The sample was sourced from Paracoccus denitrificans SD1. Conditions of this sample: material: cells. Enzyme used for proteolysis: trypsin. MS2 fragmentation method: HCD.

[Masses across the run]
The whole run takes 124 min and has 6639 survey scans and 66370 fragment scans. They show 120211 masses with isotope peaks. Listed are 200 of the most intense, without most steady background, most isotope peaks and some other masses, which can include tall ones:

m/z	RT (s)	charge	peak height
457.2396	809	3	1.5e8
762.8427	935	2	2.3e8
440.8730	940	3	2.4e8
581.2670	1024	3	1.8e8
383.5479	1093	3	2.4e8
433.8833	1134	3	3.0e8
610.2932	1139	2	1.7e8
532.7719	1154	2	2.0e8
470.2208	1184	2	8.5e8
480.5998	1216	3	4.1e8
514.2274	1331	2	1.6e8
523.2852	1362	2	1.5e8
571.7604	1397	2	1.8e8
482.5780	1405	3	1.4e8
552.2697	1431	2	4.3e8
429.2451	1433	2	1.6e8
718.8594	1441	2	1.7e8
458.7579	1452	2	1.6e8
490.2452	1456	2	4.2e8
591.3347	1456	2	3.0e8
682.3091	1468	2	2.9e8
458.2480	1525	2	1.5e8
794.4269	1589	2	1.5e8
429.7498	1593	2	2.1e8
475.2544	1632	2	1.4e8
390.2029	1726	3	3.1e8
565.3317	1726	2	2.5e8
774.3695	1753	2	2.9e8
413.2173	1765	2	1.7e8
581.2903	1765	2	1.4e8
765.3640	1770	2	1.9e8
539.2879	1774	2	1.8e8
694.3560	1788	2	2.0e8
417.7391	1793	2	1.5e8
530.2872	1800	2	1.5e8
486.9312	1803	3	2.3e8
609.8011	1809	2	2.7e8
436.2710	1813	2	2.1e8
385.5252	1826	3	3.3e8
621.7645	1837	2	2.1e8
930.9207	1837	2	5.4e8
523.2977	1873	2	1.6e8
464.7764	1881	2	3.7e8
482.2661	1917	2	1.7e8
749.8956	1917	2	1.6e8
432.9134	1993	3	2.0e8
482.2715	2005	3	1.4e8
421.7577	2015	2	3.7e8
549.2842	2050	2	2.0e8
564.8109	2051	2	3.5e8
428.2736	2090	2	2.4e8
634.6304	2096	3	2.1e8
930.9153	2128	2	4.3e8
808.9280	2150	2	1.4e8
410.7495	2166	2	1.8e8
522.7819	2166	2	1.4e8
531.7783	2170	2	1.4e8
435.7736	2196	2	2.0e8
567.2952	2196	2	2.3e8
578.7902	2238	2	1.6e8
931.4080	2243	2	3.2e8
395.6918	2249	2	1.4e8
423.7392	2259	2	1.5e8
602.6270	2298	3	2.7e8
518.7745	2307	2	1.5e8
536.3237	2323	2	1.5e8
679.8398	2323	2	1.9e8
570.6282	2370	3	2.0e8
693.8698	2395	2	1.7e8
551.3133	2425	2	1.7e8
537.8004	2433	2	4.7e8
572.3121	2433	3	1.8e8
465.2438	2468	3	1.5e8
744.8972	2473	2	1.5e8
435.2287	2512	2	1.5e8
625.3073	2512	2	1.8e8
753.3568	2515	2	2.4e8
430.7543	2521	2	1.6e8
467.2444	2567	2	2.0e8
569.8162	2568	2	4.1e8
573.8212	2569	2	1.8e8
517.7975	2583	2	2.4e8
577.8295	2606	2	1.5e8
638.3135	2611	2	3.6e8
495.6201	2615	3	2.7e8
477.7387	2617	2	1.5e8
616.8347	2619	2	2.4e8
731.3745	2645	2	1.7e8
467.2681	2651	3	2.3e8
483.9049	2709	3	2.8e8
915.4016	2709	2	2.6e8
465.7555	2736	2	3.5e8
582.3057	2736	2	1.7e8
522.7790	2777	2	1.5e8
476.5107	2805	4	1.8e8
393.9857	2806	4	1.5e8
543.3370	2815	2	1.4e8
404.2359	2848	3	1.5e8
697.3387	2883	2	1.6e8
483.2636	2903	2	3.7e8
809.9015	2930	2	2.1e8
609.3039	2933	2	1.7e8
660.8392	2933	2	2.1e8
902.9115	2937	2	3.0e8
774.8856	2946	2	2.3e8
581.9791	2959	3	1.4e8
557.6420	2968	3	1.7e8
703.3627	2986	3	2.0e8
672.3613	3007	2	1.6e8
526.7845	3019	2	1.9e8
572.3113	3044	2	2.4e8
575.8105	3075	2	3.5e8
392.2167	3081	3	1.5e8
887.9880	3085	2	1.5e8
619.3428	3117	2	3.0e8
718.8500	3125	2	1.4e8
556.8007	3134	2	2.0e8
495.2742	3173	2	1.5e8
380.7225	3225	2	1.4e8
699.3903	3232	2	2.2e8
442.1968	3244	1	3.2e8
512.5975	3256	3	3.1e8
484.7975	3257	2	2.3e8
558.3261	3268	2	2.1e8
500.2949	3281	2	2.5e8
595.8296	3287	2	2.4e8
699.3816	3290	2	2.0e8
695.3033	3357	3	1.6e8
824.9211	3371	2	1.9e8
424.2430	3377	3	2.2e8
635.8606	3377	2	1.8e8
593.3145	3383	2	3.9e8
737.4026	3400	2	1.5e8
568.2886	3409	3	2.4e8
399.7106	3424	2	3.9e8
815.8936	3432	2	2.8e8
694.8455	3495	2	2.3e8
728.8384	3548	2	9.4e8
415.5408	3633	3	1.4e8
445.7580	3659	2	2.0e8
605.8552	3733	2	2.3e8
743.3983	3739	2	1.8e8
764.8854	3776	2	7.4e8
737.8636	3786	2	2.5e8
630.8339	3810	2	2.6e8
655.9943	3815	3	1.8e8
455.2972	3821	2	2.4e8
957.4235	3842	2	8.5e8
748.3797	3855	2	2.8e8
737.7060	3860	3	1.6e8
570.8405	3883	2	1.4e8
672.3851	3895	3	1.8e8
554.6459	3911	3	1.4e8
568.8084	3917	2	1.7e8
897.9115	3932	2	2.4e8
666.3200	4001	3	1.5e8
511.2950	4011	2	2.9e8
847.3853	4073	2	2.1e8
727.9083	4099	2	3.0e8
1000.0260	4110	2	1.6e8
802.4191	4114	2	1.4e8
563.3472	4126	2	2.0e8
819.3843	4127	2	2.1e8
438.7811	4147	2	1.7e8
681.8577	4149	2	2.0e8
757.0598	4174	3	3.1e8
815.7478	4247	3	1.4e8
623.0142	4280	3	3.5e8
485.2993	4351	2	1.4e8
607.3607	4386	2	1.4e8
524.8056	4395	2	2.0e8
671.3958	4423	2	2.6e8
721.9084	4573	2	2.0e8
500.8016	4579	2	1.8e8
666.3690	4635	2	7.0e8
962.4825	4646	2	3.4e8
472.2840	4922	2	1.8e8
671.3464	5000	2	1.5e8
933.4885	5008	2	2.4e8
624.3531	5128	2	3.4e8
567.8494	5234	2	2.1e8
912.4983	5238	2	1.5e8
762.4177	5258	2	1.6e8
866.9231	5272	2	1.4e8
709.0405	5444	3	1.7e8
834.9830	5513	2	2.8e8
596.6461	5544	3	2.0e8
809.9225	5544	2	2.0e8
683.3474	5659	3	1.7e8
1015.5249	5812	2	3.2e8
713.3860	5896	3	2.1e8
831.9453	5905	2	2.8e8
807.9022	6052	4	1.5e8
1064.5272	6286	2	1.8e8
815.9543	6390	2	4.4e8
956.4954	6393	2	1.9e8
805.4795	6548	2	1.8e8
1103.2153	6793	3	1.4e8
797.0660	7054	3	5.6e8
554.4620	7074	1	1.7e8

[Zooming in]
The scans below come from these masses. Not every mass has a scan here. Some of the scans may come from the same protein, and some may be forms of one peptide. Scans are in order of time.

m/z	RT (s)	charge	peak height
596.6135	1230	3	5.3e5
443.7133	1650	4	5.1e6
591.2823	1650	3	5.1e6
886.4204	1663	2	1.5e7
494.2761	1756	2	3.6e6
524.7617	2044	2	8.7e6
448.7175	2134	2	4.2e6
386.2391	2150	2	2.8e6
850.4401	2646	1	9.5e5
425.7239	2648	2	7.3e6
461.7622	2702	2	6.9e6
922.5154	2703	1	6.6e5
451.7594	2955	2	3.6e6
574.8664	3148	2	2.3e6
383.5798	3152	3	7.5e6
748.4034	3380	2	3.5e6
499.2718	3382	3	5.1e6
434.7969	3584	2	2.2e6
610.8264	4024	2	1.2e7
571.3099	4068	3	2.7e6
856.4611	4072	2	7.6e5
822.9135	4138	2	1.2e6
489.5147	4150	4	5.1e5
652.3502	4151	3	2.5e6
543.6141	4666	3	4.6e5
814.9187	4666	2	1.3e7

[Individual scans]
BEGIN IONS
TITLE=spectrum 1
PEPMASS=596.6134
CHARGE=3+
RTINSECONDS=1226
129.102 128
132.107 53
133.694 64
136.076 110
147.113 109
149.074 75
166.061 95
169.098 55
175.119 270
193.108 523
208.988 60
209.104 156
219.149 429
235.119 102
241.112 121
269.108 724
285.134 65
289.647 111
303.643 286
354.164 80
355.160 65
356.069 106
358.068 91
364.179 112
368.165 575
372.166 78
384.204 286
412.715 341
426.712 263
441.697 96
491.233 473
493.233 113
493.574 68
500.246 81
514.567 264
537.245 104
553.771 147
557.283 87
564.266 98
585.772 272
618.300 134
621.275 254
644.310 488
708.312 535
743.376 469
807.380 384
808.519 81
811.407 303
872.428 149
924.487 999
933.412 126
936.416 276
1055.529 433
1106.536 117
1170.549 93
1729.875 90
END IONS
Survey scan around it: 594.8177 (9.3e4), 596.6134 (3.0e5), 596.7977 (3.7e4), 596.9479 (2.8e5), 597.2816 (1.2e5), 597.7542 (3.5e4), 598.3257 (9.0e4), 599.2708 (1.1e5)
Top candidate: VFHAYPHEVSGGM(+15.99)GQR
Match confidence: secure
Protein: ABC transporter related protein (Pden_1251, A1B1G2)
Assignments:
136.076,immonium Y
175.119,y1
219.149,a2
372.166,int(HAY)
384.204,b3
426.712,b7++
491.233,b8++
514.567,y14+++
537.245,y10++
553.771,y11-CH4SO++
557.283,y6-CH4SO
585.772,y11++
618.300,b5
621.275,y6
644.310,y7-CH4SO
708.312,y7
807.380,y8
872.428,y9-CH4SO
936.416,y9
1106.536,y11-CH4SO

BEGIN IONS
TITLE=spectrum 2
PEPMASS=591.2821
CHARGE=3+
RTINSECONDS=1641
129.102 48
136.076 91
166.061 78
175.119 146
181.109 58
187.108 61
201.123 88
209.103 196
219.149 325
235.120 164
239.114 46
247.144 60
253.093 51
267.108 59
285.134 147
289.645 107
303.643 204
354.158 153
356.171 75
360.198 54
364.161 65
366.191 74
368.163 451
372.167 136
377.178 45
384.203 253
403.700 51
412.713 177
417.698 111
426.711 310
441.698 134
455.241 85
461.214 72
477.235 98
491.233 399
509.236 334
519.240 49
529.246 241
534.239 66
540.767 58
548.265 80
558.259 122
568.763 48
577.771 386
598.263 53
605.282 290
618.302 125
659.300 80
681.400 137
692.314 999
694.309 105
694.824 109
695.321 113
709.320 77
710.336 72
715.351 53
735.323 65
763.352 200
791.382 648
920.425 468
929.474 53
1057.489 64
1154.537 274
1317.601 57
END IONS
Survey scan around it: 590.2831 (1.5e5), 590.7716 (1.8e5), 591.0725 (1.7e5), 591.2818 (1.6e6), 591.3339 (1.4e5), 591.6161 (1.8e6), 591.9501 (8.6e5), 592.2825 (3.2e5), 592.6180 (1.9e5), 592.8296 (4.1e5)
Against scan 1, this peptide measures about 15.99 Da lighter. The peaks in common include scan 1's b3, b5, b7++ and y1. Shifted by that mass, divided by the ion's charge: that scan's y6 to 605.282, y7 to 692.314, y8 to 791.382, y9 to 920.425, y10++ to 529.246.
Top candidate: VFHAYPHEVSGGMGQR
Match confidence: secure
Protein: ABC transporter related protein (Pden_1251, A1B1G2)
Assignments:
136.076,immonium Y
175.119,y1
181.109,int(HA-CO)
187.108,int(VS)
209.103,int(HA)
219.149,a2
235.120,int(PH)
239.114,int(HE-CO)
247.144,b2
267.108,int(HE)
285.134,int(FH)
356.171,int(FHA)
360.198,y3
364.161,int(PHE)
366.191,b3-H2O
372.167,int(HAY)
384.203,b3
426.711,b7++
455.241,b4
509.236,y14+++
529.246,y10++
540.767,b9++
548.265,y5
558.259,y15+++
568.763,y11-H2O++
577.771,y11++
605.282,y6
618.302,b5
659.300,y12++
692.314,y7
694.824,y13++
695.321,y13++ M+1
715.351,b6
763.352,y14++
791.382,y8
920.425,y9
1057.489,y10
1154.537,y11
1317.601,y12

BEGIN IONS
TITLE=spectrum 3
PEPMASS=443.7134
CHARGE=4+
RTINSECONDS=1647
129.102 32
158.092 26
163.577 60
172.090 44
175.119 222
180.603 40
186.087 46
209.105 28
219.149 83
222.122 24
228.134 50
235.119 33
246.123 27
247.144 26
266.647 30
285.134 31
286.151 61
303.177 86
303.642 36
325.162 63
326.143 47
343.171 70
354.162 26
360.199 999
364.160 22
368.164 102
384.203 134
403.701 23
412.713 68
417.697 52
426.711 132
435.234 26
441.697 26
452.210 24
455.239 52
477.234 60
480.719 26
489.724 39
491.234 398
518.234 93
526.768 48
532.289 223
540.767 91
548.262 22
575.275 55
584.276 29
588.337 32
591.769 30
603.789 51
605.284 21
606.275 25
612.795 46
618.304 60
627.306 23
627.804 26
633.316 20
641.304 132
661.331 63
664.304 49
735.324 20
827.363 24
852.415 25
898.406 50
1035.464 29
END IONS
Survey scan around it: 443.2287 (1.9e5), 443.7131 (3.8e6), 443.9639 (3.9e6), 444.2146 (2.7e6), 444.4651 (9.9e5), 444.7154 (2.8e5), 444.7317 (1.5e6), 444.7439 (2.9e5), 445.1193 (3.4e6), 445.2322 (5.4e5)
Same neutral mass as scan 2, at another charge and at about the same time. The peaks in common include that scan's b4, b5, b7++, b9++, y1, y3, y5 and y6.
Top candidate: VFHAYPHEVSGGMGQR
Match confidence: secure
Protein: ABC transporter related protein (Pden_1251, A1B1G2)
Assignments:
158.092,y1-NH3
172.090,y3-NH3++
175.119,y1
180.603,y3++
186.087,int(GQ)
209.105,int(HA)
219.149,a2
235.119,int(PH)
246.123,y4++
247.144,b2
285.134,int(FH)
286.151,y2-NH3
303.177,y2
343.171,y3-NH3
360.199,y3
364.160,int(PHE)
384.203,b3
426.711,b7++
455.239,b4
491.234,y4
540.767,b9++
548.262,y5
575.275,b10-H2O++
603.789,b11-H2O++
605.284,y6
612.795,b11++
618.304,b5
641.304,b12++
852.415,b7

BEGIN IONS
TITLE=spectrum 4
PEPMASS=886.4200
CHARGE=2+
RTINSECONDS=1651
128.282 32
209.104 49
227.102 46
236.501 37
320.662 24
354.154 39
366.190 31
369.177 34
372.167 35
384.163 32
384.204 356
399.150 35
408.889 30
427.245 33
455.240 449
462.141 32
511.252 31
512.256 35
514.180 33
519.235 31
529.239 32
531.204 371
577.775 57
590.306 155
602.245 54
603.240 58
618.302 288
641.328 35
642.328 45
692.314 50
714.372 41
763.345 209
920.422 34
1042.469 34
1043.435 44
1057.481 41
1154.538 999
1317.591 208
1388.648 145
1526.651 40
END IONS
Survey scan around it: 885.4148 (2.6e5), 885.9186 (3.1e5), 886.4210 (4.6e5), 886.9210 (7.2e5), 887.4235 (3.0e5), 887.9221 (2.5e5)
The same neutral mass as scan 3, in a different charge state and at about the same time. Shared peaks include scan 3's b3, b4 and b5.
Top candidate: VFHAYPHEVSGGMGQR
Match confidence: probable
Protein: ABC transporter related protein (Pden_1251, A1B1G2)
Assignments:
209.104,int(HA)
366.190,b3-H2O
372.167,int(HAY)
384.204,b3
427.245,a4
455.240,b4
519.235,int(FHAY)
529.239,y10++
577.775,y11++
590.306,a5
618.302,b5
692.314,y7
763.345,y14++
920.422,y9
1057.481,y10
1154.538,y11
1317.591,y12
1388.648,y13

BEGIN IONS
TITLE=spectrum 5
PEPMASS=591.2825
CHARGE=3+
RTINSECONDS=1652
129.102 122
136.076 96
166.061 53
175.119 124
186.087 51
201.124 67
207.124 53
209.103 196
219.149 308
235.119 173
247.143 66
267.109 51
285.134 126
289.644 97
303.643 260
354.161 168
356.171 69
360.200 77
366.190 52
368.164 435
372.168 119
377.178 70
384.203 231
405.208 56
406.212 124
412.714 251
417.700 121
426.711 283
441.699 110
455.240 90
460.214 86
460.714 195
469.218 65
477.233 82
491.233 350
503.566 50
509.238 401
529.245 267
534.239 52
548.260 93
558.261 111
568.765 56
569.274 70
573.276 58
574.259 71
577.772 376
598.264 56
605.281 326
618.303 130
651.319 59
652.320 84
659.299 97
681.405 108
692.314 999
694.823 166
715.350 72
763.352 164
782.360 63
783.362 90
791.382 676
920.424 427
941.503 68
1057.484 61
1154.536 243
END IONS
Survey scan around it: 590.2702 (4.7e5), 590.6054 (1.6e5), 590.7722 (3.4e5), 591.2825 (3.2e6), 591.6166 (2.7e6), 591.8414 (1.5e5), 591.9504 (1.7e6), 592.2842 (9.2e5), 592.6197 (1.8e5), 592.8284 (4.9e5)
The same neutral mass as scan 4, at another charge and at about the same time. Recurring here: that scan's b5, y7, y9, y10, y10++, y11, y11++ and y14++.
Top candidate: VFHAYPHEVSGGMGQR
Match confidence: secure
Protein: ABC transporter related protein (Pden_1251, A1B1G2)
Assignments:
136.076,immonium Y
175.119,y1
186.087,int(GQ)
207.124,int(PH-CO)
209.103,int(HA)
219.149,a2
235.119,int(PH)
247.143,b2
267.109,int(HE)
285.134,int(FH)
356.171,int(FHA)
360.200,y3
366.190,b3-H2O
372.168,int(HAY)
384.203,b3
426.711,b7++
455.240,b4
460.714,y9++
469.218,int(HAYP)
509.238,y14+++
529.245,y10++
548.260,y5
558.261,y15+++
568.765,y11-H2O++
577.772,y11++
605.281,y6
618.303,b5
659.299,y12++
692.314,y7
694.823,y13++
715.350,b6
763.352,y14++
791.382,y8
920.424,y9
1057.484,y10
1154.536,y11

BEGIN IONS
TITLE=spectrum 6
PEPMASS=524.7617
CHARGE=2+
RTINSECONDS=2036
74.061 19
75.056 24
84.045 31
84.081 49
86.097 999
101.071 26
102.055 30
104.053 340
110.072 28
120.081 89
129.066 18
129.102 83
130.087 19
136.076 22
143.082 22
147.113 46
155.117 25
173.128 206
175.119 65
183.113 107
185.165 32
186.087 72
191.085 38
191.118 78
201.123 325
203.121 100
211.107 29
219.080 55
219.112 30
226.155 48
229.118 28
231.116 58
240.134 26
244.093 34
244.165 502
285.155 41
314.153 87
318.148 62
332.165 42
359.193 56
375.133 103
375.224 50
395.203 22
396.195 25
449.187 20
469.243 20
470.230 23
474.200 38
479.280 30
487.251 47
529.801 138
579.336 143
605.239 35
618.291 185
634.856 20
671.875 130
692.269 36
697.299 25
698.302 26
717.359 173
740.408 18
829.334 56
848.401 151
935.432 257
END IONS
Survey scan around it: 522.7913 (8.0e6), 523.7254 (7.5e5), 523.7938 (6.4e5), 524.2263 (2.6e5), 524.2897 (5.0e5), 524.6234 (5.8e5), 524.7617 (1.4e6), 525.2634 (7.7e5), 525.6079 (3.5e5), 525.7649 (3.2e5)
Top candidate: ISMVMQDPK
Match confidence: secure
Protein: ABC transporter related protein (Pden_1251, A1B1G2)
Assignments:
84.045,immonium Q-NH3
84.081,immonium K-NH3
86.097,immonium L/I
101.071,immonium Q
104.053,immonium M
129.102,y1-H2O
130.087,y1-NH3
147.113,y1
173.128,a2
183.113,b2-H2O
191.085,int(SM-CO)
201.123,b2
203.121,int(MV-CO)
219.080,int(SM)
226.155,y2-H2O
231.116,int(MV)
244.093,int(QD)
244.165,y2
314.153,b3-H2O
318.148,int(SMV)
332.165,b3
359.193,y3
375.133,int(MQD)
449.187,int(SMVM)
469.243,y4-H2O
474.200,int(VMQD)
487.251,y4
618.291,y5
717.359,y6
848.401,y7
935.432,y8

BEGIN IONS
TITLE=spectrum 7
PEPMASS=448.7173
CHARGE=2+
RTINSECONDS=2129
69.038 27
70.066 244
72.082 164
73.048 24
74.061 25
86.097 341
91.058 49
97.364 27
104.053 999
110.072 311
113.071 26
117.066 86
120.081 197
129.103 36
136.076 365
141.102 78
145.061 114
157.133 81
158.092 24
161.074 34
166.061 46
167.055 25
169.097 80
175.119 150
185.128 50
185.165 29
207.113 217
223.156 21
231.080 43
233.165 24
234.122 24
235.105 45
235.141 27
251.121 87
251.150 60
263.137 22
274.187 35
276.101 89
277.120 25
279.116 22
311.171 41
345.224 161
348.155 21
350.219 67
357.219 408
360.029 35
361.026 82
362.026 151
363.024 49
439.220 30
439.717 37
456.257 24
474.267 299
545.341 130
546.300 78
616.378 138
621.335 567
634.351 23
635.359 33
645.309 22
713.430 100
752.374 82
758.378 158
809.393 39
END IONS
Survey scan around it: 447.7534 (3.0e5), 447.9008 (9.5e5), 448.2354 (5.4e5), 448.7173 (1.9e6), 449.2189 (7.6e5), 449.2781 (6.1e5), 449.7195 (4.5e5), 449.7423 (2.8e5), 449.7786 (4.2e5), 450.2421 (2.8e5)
Top candidate: SGMFEAVR
Match confidence: secure
Protein: ABC transporter related protein (Pden_1251, A1B1G2)
Assignments:
72.082,immonium V
104.053,immonium M
117.066,a2
120.081,immonium F
145.061,b2
158.092,y1-NH3
175.119,y1
251.121,int(MF-CO)
274.187,y2
276.101,b3
277.120,int(FE)
279.116,int(MF)
311.171,y5++
345.224,y3
348.155,int(FEA)
439.717,parent-H2O++
456.257,y4-H2O
474.267,y4
621.335,y5
752.374,y6
809.393,y7

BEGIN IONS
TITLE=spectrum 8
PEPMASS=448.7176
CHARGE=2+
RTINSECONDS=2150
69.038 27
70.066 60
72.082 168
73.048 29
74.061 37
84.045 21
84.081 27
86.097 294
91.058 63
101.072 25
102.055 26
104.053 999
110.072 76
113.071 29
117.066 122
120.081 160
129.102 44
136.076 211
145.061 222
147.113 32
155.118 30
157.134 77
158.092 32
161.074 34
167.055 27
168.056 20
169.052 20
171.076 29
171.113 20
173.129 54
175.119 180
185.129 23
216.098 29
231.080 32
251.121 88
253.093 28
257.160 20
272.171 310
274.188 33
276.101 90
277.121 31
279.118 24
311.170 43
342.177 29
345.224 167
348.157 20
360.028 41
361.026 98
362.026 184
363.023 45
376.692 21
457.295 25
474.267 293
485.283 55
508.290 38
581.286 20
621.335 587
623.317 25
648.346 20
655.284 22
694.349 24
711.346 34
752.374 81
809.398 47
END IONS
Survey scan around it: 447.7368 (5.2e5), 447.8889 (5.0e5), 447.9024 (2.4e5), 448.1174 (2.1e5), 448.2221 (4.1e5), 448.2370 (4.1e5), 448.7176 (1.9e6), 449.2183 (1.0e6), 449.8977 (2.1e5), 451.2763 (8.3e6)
Same precursor as scan 7 and at about the same time. Shared peaks include scan 7's y1, y2, y3, y4, y5, y5++, y6 and y7.
Top candidate: SGMFEAVR
Match confidence: secure
Protein: ABC transporter related protein (Pden_1251, A1B1G2)
Assignments:
72.082,immonium V
84.045,immonium E-H2O
102.055,immonium E
104.053,immonium M
117.066,a2
120.081,immonium F
145.061,b2
158.092,y1-NH3
171.113,int(AV)
175.119,y1
251.121,int(MF-CO)
257.160,y2-NH3
274.188,y2
276.101,b3
277.121,int(FE)
279.118,int(MF)
311.170,y5++
345.224,y3
348.157,int(FEA)
376.692,y6++
474.267,y4
621.335,y5
752.374,y6
809.398,y7

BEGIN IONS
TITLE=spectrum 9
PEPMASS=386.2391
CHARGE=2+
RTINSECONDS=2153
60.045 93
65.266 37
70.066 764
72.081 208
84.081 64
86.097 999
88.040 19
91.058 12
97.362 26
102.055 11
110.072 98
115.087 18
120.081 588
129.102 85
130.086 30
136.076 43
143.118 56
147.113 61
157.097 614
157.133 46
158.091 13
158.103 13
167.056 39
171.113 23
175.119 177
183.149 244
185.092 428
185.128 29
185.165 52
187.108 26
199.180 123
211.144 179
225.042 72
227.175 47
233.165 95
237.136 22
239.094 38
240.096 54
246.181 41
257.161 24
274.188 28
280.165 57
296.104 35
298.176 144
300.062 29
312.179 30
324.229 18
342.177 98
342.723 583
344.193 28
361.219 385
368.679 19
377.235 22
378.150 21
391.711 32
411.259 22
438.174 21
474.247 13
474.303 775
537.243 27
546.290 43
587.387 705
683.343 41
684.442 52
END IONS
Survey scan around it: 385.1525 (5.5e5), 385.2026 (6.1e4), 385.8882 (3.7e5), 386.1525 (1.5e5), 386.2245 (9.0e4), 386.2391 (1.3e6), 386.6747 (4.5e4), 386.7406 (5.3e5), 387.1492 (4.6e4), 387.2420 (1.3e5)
Top candidate: SPLLSVR
Match confidence: secure
Protein: ABC transporter related protein (Pden_1251, A1B1G2)
Assignments:
60.045,a1
70.066,immonium P
72.081,immonium V
86.097,immonium L/I
157.097,a2
158.091,y1-NH3
158.103,a2 M+1
175.119,y1
183.149,int(PL-CO)
185.092,b2
187.108,int(SV)
199.180,int(LL-CO)
211.144,int(PL)
227.175,int(LL)
257.161,y2-NH3
274.188,y2
280.165,b3-H2O
298.176,b3
324.229,int(PLL)
342.723,y6++
344.193,y3-NH3
361.219,y3
377.235,parent-H2O++
411.259,b4
474.303,y4
587.387,y5
684.442,y6

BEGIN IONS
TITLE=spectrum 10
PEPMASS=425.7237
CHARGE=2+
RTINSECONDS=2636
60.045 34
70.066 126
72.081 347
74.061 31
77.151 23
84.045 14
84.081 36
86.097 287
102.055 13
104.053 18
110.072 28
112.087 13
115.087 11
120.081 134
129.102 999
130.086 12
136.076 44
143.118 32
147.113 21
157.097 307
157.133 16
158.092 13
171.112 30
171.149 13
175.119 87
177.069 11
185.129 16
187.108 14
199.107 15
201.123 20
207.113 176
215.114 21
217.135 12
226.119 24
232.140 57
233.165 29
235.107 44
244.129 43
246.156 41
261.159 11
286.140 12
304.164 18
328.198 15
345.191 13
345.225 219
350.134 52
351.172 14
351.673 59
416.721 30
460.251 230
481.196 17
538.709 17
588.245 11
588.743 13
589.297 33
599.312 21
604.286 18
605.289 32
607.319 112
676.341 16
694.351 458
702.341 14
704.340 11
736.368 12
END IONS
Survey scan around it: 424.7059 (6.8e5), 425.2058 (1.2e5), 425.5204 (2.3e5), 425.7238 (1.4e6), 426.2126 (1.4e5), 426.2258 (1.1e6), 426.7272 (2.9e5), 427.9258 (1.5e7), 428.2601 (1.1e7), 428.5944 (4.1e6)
Top candidate: GVSFDLGR
Match confidence: secure
Protein: ABC transporter related protein (Pden_1251, A1B1G2)
Assignments:
60.045,immonium S
72.081,immonium V
86.097,immonium L/I
112.087,immonium R-NH3
120.081,immonium F
129.102,a2
143.118,int(LG-CO)
157.097,b2
158.092,y1-NH3
171.112,int(LG)
175.119,y1
187.108,int(VS)
207.113,int(SF-CO)
215.114,y2-NH3
226.119,b3-H2O
232.140,y2
235.107,int(SF)
244.129,b3
286.140,int(DLG)
304.164,y5++
328.198,y3-NH3
345.225,y3
350.134,int(SFD)
416.721,parent-H2O++
460.251,y4
607.319,y5
694.351,y6

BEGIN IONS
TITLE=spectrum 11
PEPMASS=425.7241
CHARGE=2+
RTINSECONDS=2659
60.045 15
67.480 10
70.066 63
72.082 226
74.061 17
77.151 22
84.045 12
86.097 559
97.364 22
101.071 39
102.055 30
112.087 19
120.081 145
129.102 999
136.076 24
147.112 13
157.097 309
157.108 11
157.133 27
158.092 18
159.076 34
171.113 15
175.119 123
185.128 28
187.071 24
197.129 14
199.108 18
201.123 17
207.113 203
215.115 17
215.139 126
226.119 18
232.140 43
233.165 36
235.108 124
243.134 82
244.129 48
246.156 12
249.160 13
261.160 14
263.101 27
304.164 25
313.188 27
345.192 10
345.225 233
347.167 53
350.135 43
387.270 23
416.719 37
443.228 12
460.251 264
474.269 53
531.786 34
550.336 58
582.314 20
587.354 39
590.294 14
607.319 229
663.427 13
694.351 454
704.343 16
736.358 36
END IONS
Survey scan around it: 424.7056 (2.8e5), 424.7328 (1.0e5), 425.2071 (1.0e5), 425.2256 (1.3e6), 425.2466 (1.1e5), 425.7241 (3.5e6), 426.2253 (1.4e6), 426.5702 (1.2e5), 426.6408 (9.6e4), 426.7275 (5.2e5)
Same precursor as scan 10 and at about the same time. Shared peaks include scan 10's b3, y1, y2, y3, y4, y5, y5++ and y6.
Top candidate: GVSFDLGR
Match confidence: secure
Protein: ABC transporter related protein (Pden_1251, A1B1G2)
Assignments:
60.045,immonium S
72.082,immonium V
86.097,immonium L/I
112.087,immonium R-NH3
120.081,immonium F
129.102,a2
157.097,b2
157.108,y1-H2O
158.092,y1-NH3
171.113,int(LG)
175.119,y1
207.113,int(SF-CO)
215.115,y2-NH3
226.119,b3-H2O
232.140,y2
235.108,int(SF)
244.129,b3
263.101,int(FD)
304.164,y5++
345.225,y3
350.135,int(SFD)
416.719,parent-H2O++
443.228,y4-NH3
460.251,y4
590.294,y5-NH3
607.319,y5
694.351,y6

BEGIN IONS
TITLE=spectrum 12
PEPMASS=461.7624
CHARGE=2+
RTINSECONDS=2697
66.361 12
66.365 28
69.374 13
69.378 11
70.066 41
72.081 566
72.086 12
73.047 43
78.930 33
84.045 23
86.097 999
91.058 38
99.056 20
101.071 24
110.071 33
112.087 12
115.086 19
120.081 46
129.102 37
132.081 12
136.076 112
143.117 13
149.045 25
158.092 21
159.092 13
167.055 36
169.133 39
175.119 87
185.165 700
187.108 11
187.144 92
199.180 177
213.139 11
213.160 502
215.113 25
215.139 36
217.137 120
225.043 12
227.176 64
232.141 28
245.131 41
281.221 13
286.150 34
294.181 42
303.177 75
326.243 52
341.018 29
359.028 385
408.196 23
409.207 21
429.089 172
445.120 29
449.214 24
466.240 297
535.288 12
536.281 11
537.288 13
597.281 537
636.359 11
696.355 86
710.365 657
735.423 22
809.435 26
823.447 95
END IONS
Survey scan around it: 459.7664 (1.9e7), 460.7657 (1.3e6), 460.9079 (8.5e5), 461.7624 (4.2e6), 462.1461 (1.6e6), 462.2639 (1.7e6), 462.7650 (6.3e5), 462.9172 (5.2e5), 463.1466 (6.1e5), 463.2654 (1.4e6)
Top candidate: VLIMYAGR
Match confidence: secure
Protein: ABC transporter related protein (Pden_1251, A1B1G2)
Assignments:
72.081,immonium V
86.097,immonium L/I
112.087,immonium R-NH3
136.076,immonium Y
158.092,y1-NH3
175.119,y1
185.165,a2
199.180,int(LI-CO)
213.160,b2
215.113,y2-NH3
217.137,int(IM-CO)
227.176,int(LI)
232.141,y2
245.131,int(IM)
286.150,y3-NH3
303.177,y3
326.243,b3
408.196,int(IMY)
449.214,y4-NH3
466.240,y4
597.281,y5
710.365,y6
823.447,y7

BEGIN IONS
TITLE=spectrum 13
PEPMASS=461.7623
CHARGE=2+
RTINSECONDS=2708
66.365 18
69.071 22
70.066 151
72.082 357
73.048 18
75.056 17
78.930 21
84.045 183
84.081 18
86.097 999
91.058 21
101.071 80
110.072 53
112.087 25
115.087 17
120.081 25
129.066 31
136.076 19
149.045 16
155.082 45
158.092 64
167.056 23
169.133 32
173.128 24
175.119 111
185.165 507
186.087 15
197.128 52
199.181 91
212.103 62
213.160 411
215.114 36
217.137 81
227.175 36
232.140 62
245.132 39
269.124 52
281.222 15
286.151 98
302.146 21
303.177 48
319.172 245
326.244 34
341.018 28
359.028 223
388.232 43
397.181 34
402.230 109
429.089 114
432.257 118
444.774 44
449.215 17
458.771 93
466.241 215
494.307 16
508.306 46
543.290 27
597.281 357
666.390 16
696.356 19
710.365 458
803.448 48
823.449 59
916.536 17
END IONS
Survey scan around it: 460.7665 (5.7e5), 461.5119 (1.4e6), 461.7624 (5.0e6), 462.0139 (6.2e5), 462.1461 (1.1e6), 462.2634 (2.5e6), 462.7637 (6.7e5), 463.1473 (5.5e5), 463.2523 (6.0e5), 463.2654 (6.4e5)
Same precursor as scan 12 and at about the same time. Shared peaks include that scan's b3, y1, y2, y3, y4, y5, y6 and y7.
Top candidate: VLIMYAGR
Match confidence: secure
Protein: ABC transporter related protein (Pden_1251, A1B1G2)
Assignments:
72.082,immonium V
86.097,immonium L/I
101.071,int(AG-CO)
112.087,immonium R-NH3
129.066,int(AG)
136.076,immonium Y
158.092,y1-NH3
175.119,y1
185.165,a2
199.181,int(LI-CO)
213.160,b2
215.114,y2-NH3
217.137,int(IM-CO)
227.175,int(LI)
232.140,y2
245.132,int(IM)
286.151,y3-NH3
303.177,y3
326.244,b3
449.215,y4-NH3
466.241,y4
597.281,y5
710.365,y6
823.449,y7
Likely interfering peptide: LGIRPEHLVPGGGQISGR, charge 4, m/z 461.51; its peaks: y3 319.172, y4 432.257, b6 666.390, b7 803.448, b8 916.536

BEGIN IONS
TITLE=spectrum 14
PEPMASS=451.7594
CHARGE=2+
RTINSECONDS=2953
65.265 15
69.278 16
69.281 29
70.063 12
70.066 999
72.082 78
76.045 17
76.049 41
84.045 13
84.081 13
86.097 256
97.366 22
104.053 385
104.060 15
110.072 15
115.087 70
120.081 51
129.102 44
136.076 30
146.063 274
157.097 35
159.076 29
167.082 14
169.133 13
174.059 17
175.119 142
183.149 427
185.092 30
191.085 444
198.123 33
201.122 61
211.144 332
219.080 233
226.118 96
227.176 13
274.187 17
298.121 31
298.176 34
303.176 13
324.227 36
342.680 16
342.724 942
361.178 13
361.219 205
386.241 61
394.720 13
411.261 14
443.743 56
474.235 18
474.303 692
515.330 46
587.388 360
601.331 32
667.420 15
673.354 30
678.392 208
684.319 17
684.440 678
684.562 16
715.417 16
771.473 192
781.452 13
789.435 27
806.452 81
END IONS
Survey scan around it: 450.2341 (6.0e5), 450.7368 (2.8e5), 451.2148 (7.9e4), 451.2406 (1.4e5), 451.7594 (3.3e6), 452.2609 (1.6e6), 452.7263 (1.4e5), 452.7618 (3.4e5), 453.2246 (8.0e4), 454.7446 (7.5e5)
Against scan 9, the neutral mass is about 131.04 Da heavier. The peaks in common include that scan's y1, y2, y3, y4, y5, y6 and y6++.
Top candidate: MSPLLSVR
Match confidence: secure
Protein: ABC transporter related protein (Pden_1251, A1B1G2)
Assignments:
70.066,immonium P
72.082,immonium V
86.097,immonium L/I
104.053,immonium M
157.097,int(SP-CO)
167.082,int(SP-H2O)
175.119,y1
183.149,int(PL-CO)
185.092,int(SP)
191.085,a2
201.122,int(LS)
211.144,int(PL)
219.080,b2
227.176,int(LL)
274.187,y2
298.121,b3-H2O
298.176,int(SPL)
324.227,int(PLL)
342.724,y6++
361.219,y3
386.241,y7++
411.261,int(SPLL)
474.303,y4
587.388,y5
667.420,y6-NH3
684.440,y6
771.473,y7

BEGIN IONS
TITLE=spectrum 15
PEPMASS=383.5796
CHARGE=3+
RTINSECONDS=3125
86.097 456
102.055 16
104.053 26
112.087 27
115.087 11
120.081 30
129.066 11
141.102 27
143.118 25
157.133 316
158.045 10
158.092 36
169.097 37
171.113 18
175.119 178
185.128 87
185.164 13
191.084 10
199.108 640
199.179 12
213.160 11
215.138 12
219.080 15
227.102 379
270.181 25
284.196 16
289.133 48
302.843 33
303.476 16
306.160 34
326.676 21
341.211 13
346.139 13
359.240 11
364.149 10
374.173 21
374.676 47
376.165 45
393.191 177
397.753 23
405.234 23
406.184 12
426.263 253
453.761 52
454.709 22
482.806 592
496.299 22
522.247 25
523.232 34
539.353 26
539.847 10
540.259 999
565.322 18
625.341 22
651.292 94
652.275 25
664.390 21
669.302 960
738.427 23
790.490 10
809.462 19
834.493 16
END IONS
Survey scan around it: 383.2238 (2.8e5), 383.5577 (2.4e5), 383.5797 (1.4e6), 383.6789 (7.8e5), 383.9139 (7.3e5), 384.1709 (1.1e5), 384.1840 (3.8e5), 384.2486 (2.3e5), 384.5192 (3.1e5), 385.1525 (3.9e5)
Top candidate: AILGLVRPPGR
Match confidence: secure
Protein: ABC transporter related protein (Pden_1251, A1B1G2)
Assignments:
86.097,immonium L/I
112.087,immonium R-NH3
157.133,a2
158.092,y1-NH3
175.119,y1
185.128,b2
270.181,int(GLV)
284.196,int(ILG)
341.211,y6++
397.753,y7++
426.263,y8++
482.806,y9++
539.353,y10++
565.322,y5-NH3
664.390,y6-NH3
834.493,y8-NH3

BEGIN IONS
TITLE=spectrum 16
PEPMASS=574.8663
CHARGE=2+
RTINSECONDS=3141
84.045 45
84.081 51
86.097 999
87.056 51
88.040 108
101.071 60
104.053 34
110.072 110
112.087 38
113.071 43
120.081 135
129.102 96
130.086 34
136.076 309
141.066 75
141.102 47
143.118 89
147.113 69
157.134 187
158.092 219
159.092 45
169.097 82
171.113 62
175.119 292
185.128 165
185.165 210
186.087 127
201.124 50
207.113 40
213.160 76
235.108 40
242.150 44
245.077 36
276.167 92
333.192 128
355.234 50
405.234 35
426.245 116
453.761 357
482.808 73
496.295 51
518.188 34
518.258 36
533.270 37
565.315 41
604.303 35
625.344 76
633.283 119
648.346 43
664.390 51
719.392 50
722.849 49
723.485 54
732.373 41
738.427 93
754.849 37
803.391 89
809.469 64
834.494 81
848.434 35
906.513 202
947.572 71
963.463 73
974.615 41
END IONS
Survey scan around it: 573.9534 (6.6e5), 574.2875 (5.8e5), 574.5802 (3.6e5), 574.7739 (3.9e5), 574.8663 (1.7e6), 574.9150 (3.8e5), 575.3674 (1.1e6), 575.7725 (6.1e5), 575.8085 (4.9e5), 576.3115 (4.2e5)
Same neutral mass as scan 15, in a different charge state and at about the same time. Recurring here: scan 15's b2, y1 and y9++.
Top candidate: AILGLVRPPGR
Match confidence: probable
Protein: ABC transporter related protein (Pden_1251, A1B1G2)
Assignments:
86.097,immonium L/I
112.087,immonium R-NH3
157.134,a2
158.092,y1-NH3
175.119,y1
185.128,b2
355.234,b4
426.245,y4
482.808,y9++
565.315,y5-NH3
664.390,y6-NH3
723.485,b7
834.494,y8-NH3
947.572,y9-NH3
974.615,b10

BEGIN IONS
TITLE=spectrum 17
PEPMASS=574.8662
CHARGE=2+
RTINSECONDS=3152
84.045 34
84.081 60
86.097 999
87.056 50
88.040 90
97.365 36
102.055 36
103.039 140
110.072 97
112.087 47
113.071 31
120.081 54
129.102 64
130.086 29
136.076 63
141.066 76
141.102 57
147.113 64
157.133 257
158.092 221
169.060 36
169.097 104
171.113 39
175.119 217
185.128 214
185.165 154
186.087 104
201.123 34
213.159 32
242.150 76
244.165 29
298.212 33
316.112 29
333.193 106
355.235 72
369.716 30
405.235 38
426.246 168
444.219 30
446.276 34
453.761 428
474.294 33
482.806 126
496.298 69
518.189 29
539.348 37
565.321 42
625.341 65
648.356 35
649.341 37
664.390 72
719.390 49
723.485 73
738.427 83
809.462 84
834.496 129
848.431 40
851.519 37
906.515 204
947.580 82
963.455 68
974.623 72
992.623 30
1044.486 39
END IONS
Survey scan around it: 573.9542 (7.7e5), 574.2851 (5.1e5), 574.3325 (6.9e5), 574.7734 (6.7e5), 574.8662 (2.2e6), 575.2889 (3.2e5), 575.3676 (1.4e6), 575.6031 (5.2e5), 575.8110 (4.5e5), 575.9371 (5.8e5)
The same precursor as scan 16 and at about the same time. Shared peaks include scan 16's b2, b4, b7, b10, y1, y4 and y9++.
Top candidate: AILGLVRPPGR
Match confidence: secure
Protein: ABC transporter related protein (Pden_1251, A1B1G2)
Assignments:
86.097,immonium L/I
112.087,immonium R-NH3
157.133,a2
158.092,y1-NH3
171.113,int(LG)
175.119,y1
185.128,b2
185.165,int(LV-CO)
213.159,int(LV)
298.212,b3
355.235,b4
426.246,y4
474.294,y9-NH3++
482.806,y9++
539.348,y10++
565.321,y5-NH3
664.390,y6-NH3
723.485,b7
834.496,y8-NH3
851.519,y8
947.580,y9-NH3
974.623,b10

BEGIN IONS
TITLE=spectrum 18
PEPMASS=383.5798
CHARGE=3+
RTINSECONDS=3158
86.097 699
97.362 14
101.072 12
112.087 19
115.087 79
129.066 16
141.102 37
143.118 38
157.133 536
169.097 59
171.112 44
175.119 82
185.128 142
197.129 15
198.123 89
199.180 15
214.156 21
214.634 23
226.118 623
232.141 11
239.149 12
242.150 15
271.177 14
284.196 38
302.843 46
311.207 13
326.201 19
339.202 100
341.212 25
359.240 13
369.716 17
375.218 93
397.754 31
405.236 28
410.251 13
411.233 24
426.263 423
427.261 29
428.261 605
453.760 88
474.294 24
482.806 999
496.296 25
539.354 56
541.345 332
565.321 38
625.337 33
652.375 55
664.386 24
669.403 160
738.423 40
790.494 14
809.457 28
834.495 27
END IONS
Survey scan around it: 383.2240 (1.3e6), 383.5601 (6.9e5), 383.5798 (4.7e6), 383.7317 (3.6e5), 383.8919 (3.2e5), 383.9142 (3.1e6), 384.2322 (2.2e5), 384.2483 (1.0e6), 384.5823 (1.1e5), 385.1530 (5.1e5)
Same neutral mass as scan 17, at another charge and at about the same time. The peaks in common include that scan's b2, y1, y9++ and y10++.
Top candidate: AILGLVRPPGR
Match confidence: secure
Protein: ABC transporter related protein (Pden_1251, A1B1G2)
Assignments:
86.097,immonium L/I
112.087,immonium R-NH3
143.118,int(LG-CO)
157.133,a2
171.112,int(LG)
175.119,y1
185.128,b2
232.141,y2
284.196,int(ILG)
341.212,y6++
397.754,y7++
426.263,y8++
474.294,y9-NH3++
482.806,y9++
539.354,y10++
565.321,y5-NH3
664.386,y6-NH3
834.495,y8-NH3

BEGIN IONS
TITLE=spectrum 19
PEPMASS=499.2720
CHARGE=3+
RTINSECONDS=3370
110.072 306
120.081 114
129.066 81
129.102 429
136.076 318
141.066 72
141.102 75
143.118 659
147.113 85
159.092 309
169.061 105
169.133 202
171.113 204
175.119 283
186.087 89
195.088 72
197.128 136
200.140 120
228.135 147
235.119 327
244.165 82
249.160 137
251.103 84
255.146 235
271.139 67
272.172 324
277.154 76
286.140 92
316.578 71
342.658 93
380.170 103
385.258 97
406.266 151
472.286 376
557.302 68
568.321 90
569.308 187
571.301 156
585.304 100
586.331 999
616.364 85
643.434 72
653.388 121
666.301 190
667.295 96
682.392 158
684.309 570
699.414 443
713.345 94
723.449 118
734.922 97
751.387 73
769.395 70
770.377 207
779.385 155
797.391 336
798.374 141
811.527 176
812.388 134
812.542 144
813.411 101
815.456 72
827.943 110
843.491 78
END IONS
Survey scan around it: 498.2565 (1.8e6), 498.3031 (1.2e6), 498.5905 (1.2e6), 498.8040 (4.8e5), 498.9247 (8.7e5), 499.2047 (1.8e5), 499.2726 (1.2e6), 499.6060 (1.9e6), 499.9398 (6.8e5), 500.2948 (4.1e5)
Top candidate: HPYTQGLLNSLPR
Match confidence: secure
Protein: ABC transporter related protein (Pden_1251, A1B1G2)
Assignments:
110.072,immonium H
136.076,immonium Y
143.118,int(GL-CO)
171.113,int(GL)
175.119,y1
186.087,int(QG)
228.135,y4-NH3++
235.119,b2
255.146,y2-NH3
272.172,y2
342.658,b6++
380.170,b3-H2O
385.258,y3
472.286,y4
568.321,y5-H2O
569.308,y5-NH3
586.331,y5
666.301,b6-H2O
682.392,y6-NH3
684.309,b6
699.414,y6
769.395,a7
779.385,b7-H2O
797.391,b7

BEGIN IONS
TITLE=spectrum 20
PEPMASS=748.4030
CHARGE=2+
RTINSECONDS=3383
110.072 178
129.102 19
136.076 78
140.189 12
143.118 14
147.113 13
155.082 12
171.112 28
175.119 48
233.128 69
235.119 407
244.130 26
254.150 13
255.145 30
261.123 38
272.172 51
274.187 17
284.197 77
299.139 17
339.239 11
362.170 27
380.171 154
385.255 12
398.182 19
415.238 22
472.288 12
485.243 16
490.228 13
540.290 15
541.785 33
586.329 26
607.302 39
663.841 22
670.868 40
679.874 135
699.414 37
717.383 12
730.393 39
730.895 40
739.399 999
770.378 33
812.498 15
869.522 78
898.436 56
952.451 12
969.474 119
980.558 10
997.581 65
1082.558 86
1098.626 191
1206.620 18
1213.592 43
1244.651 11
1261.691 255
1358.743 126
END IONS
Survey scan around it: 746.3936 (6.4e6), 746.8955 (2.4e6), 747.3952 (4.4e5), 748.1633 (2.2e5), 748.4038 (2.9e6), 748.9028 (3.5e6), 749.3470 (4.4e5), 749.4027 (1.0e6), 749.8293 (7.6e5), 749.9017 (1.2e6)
The same neutral mass as scan 19, at another charge and at about the same time. The peaks in common include scan 19's b2, y1, y2, y3, y4, y5 and y6.
Top candidate: HPYTQGLLNSLPR
Match confidence: secure
Protein: ABC transporter related protein (Pden_1251, A1B1G2)
Assignments:
110.072,immonium H
136.076,immonium Y
175.119,y1
233.128,int(PY-CO)
235.119,b2
255.145,y2-NH3
261.123,int(PY)
272.172,y2
362.170,int(PYT)
380.171,b3-H2O
385.255,y3
398.182,b3
472.288,y4
490.228,int(PYTQ)
586.329,y5
670.868,y12-H2O++
679.874,y12++
699.414,y6
739.399,parent-H2O++
812.498,y7
869.522,y8
980.558,y9-NH3
997.581,y9
1098.626,y10
1206.620,b11-H2O
1261.691,y11
1358.743,y12
Likely interfering peptide: GLLMLAQTEHEVR, charge 2, m/z 748.90; its peaks: b2 171.112, y2 274.187, b3 284.197, b4 415.238, y4 540.290, y6 770.378, y7 898.436, y8 969.474, y9 1082.558, y10 1213.592

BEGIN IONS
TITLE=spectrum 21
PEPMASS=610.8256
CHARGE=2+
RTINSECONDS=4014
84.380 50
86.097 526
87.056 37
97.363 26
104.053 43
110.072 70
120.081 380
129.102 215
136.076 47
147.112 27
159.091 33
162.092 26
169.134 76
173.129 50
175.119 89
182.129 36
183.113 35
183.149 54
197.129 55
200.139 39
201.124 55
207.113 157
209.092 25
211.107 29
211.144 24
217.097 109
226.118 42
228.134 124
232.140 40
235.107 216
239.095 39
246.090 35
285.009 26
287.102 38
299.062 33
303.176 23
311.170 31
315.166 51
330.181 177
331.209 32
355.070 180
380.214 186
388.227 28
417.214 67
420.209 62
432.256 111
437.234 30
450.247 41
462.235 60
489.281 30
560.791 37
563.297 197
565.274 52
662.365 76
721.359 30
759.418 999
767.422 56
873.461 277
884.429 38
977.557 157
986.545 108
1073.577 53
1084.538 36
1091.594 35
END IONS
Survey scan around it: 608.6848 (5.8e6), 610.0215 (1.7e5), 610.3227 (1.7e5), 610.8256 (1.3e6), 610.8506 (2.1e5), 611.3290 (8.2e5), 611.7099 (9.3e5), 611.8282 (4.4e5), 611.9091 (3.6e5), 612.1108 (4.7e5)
Top candidate: FSLNPVMTVGR
Match confidence: secure
Protein: ABC transporter related protein (Pden_1251, A1B1G2)
Assignments:
86.097,immonium L/I
87.056,immonium N
104.053,immonium M
120.081,immonium F
169.134,int(PV-CO)
173.129,int(SL-CO)
175.119,y1
183.113,int(SL-H2O)
197.129,int(PV)
200.139,int(LN-CO)
201.124,int(SL)
207.113,a2
217.097,b2-H2O
228.134,int(LN)
232.140,y2
235.107,b2
311.170,int(NPV)
315.166,int(SLN)
330.181,b3-H2O
331.209,y3
380.214,y7++
432.256,y4
437.234,y8++
462.235,b4
563.297,y5
662.365,y6
759.418,y7
873.461,y8
986.545,y9
1073.577,y10

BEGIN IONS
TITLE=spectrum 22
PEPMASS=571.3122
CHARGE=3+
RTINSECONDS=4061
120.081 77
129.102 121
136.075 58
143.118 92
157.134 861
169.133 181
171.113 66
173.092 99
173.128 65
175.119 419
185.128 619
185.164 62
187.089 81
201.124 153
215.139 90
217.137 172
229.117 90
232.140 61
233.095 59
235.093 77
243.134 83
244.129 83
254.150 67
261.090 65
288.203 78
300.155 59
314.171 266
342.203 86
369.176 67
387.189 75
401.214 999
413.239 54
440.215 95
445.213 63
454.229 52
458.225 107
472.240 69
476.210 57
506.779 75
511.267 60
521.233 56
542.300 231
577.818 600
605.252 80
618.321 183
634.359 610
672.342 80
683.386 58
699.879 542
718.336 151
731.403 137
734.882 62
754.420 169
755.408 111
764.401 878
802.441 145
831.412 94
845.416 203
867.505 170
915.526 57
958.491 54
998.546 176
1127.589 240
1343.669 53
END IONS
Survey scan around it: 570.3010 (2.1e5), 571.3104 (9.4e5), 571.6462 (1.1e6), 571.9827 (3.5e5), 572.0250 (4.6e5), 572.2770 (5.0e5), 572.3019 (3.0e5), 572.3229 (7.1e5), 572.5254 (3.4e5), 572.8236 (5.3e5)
Top candidate: ALEMLAAVQIRDPER
Match confidence: secure
Protein: ABC transporter related protein (Pden_1251, A1B1G2)
Assignments:
143.118,int(AV-CO)
157.134,a2
171.113,int(AV)
175.119,y1
185.128,b2
215.139,int(LE-CO)
233.095,int(EM-CO)
243.134,int(LE)
261.090,int(EM)
314.171,b3
401.214,y3
445.213,b4
506.779,y8++
542.300,y9++
577.818,y10++
634.359,y11++
672.342,y5
699.879,y12++
764.401,y13++

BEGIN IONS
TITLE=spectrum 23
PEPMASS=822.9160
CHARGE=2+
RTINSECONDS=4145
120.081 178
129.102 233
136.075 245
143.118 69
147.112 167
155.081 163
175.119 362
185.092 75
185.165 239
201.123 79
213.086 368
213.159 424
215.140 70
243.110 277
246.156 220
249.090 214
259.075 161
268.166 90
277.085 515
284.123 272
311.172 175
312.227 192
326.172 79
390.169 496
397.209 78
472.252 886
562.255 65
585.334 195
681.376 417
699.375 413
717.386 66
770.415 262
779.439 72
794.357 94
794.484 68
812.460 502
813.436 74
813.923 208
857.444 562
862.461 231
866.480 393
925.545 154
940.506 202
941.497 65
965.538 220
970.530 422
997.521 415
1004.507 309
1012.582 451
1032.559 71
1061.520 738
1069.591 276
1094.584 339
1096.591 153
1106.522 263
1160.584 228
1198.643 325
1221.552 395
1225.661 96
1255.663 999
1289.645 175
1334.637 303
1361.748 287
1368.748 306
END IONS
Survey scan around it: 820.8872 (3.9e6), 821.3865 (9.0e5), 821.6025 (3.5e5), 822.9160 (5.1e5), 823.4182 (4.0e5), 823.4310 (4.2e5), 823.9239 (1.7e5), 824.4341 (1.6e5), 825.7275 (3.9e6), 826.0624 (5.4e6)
Top candidate: M(+15.99)ELGGESILNLPEAR
Match confidence: secure
Protein: ABC transporter related protein (Pden_1251, A1B1G2)
Assignments:
175.119,y1
246.156,y2
249.090,a2
259.075,b2-H2O
277.085,b2
326.172,b3-CH4SO
390.169,b3
472.252,y4
585.334,y5
699.375,y6
812.460,y7
925.545,y8
1012.582,y9
1198.643,y11
1255.663,y12
1368.748,y13
Likely interfering peptide: PDAPGIEVSGLTVAYR, charge 2, m/z 822.93; its peaks: b2 213.086, b3 284.123, y7 779.439, y9 965.538, y10 1094.584, y13 1361.748

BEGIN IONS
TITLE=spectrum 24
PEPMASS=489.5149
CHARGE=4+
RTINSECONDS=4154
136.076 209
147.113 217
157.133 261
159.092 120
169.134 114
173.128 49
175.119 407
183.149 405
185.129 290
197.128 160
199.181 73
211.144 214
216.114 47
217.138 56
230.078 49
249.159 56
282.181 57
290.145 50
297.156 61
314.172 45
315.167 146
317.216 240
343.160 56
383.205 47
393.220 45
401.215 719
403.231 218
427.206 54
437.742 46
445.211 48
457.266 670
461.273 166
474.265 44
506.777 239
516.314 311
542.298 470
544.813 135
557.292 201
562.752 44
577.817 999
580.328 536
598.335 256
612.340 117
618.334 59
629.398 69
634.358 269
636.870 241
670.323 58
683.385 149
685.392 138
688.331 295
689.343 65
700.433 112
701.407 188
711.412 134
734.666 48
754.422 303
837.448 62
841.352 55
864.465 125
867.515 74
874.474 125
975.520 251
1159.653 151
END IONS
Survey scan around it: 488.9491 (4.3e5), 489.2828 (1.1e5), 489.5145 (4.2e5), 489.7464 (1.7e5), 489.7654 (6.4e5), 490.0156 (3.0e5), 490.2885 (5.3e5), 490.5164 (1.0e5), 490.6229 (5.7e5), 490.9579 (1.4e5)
Against scan 22, the neutral mass is about 243.12 Da heavier. Recurring here: that scan's y1, y3, y8++, y9++, y10++ and y11++. Shifted by that mass: scan 22's b3 to 557.292 (b5 here), b4 to 688.331 (b6 here).
Top candidate: DKALEMLAAVQIRDPER
Match confidence: secure
Protein: ABC transporter related protein (Pden_1251, A1B1G2)
Assignments:
175.119,y1
297.156,b3-H2O
314.172,int(ALE)
315.167,b3
383.205,y3-H2O
393.220,y6++
401.215,y3
445.211,int(ALEM)
506.777,y8++
542.298,y9++
557.292,b5
577.817,y10++
634.358,y11++
670.323,b6-H2O
688.331,b6
Likely interfering peptide: VPIALTYIHGIGSK, charge 3, m/z 490.29; its peaks: y1 147.113, b2 197.128, y5 461.273, y7 711.412, y8 874.474, y9 975.520, y11 1159.653

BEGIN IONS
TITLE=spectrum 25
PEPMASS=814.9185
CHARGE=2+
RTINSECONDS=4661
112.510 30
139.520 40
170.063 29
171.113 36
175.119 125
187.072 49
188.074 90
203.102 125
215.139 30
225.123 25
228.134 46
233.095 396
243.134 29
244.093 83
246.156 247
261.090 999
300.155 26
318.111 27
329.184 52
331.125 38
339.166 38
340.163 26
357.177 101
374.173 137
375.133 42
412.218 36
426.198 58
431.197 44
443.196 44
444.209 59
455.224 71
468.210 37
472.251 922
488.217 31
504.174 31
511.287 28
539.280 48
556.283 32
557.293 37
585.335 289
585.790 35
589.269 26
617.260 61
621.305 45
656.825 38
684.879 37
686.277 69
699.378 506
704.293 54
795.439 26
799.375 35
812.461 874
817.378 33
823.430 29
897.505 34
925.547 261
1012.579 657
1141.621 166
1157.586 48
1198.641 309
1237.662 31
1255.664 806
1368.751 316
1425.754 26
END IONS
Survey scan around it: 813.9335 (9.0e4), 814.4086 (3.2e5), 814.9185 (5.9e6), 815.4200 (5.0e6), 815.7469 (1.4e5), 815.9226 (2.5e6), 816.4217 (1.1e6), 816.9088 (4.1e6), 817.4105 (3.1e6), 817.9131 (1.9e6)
Compared with scan 23, this peptide measures about 16.00 Da lighter. Shared peaks include that scan's y5, y6, y7, y8, y9, y11, y12 and y13. Moved by the same mass: scan 23's b2 to 261.090, b3 to 374.173.
Top candidate: MELGGESILNLPEAR
Match confidence: secure
Protein: ABC transporter related protein (Pden_1251, A1B1G2)
Assignments:
171.113,int(LG)
175.119,y1
187.072,int(GE)
215.139,int(EL-CO)
225.123,int(EL-H2O)
228.134,int(LN)
233.095,a2
243.134,int(EL)
244.093,int(GGE)
246.156,y2
261.090,b2
300.155,int(ELG)
331.125,int(GGES)
357.177,int(ELGG)
374.173,b3
431.197,b4
455.224,y4-NH3
472.251,y4
488.217,b5
585.335,y5
589.269,a6
617.260,b6
684.879,y13++
686.277,b7-H2O
699.378,y6
704.293,b7
795.439,y7-NH3
812.461,y7
817.378,b8
925.547,y8
1012.579,y9
1141.621,y10
1157.586,b11
1198.641,y11
1237.662,y12-H2O
1255.664,y12
1368.751,y13

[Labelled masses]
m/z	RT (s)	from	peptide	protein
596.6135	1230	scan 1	VFHAYPHEVSGGM(+15.99)GQR	ABC transporter related protein (A1B1G2)
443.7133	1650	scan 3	VFHAYPHEVSGGMGQR	ABC transporter related protein (A1B1G2)
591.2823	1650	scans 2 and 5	VFHAYPHEVSGGMGQR	ABC transporter related protein (A1B1G2)
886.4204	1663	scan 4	VFHAYPHEVSGGMGQR	ABC transporter related protein (A1B1G2)
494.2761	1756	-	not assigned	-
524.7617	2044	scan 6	ISMVMQDPK	ABC transporter related protein (A1B1G2)
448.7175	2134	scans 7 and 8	SGMFEAVR	ABC transporter related protein (A1B1G2)
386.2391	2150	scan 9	SPLLSVR	ABC transporter related protein (A1B1G2)
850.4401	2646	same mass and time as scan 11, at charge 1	GVSFDLGR	ABC transporter related protein (A1B1G2)
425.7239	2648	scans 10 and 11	GVSFDLGR	ABC transporter related protein (A1B1G2)
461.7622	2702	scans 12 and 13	VLIMYAGR	ABC transporter related protein (A1B1G2)
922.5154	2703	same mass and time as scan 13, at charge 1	VLIMYAGR	ABC transporter related protein (A1B1G2)
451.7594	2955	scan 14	MSPLLSVR	ABC transporter related protein (A1B1G2)
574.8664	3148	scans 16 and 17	AILGLVRPPGR	ABC transporter related protein (A1B1G2)
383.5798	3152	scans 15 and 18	AILGLVRPPGR	ABC transporter related protein (A1B1G2)
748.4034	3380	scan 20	HPYTQGLLNSLPR	ABC transporter related protein (A1B1G2)
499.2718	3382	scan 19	HPYTQGLLNSLPR	ABC transporter related protein (A1B1G2)
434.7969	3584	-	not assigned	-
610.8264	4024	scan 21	FSLNPVMTVGR	ABC transporter related protein (A1B1G2)
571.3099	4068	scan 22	ALEMLAAVQIRDPER	ABC transporter related protein (A1B1G2)
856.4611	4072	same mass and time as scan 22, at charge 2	ALEMLAAVQIRDPER	ABC transporter related protein (A1B1G2)
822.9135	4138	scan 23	M(+15.99)ELGGESILNLPEAR	ABC transporter related protein (A1B1G2)
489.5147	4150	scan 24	DKALEMLAAVQIRDPER	ABC transporter related protein (A1B1G2)
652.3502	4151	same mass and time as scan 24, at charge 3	DKALEMLAAVQIRDPER	ABC transporter related protein (A1B1G2)
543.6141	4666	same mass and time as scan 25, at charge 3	MELGGESILNLPEAR	ABC transporter related protein (A1B1G2)
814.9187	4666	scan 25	MELGGESILNLPEAR	ABC transporter related protein (A1B1G2)

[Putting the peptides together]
- Scans 1, 2, 3, 4, 5, 6, 7, 8, 9, 10, 11, 12, 13, 14, 15, 16, 17, 18, 19, 20, 21, 22, 23, 24 and 25: 13 peptides of ABC transporter related protein (Pden_1251, A1B1G2). These scans cover residues 1-8, 18-33, 52-62, 68-82, 91-110, 129-161, 224-231 and 246-258 of its 284 residues.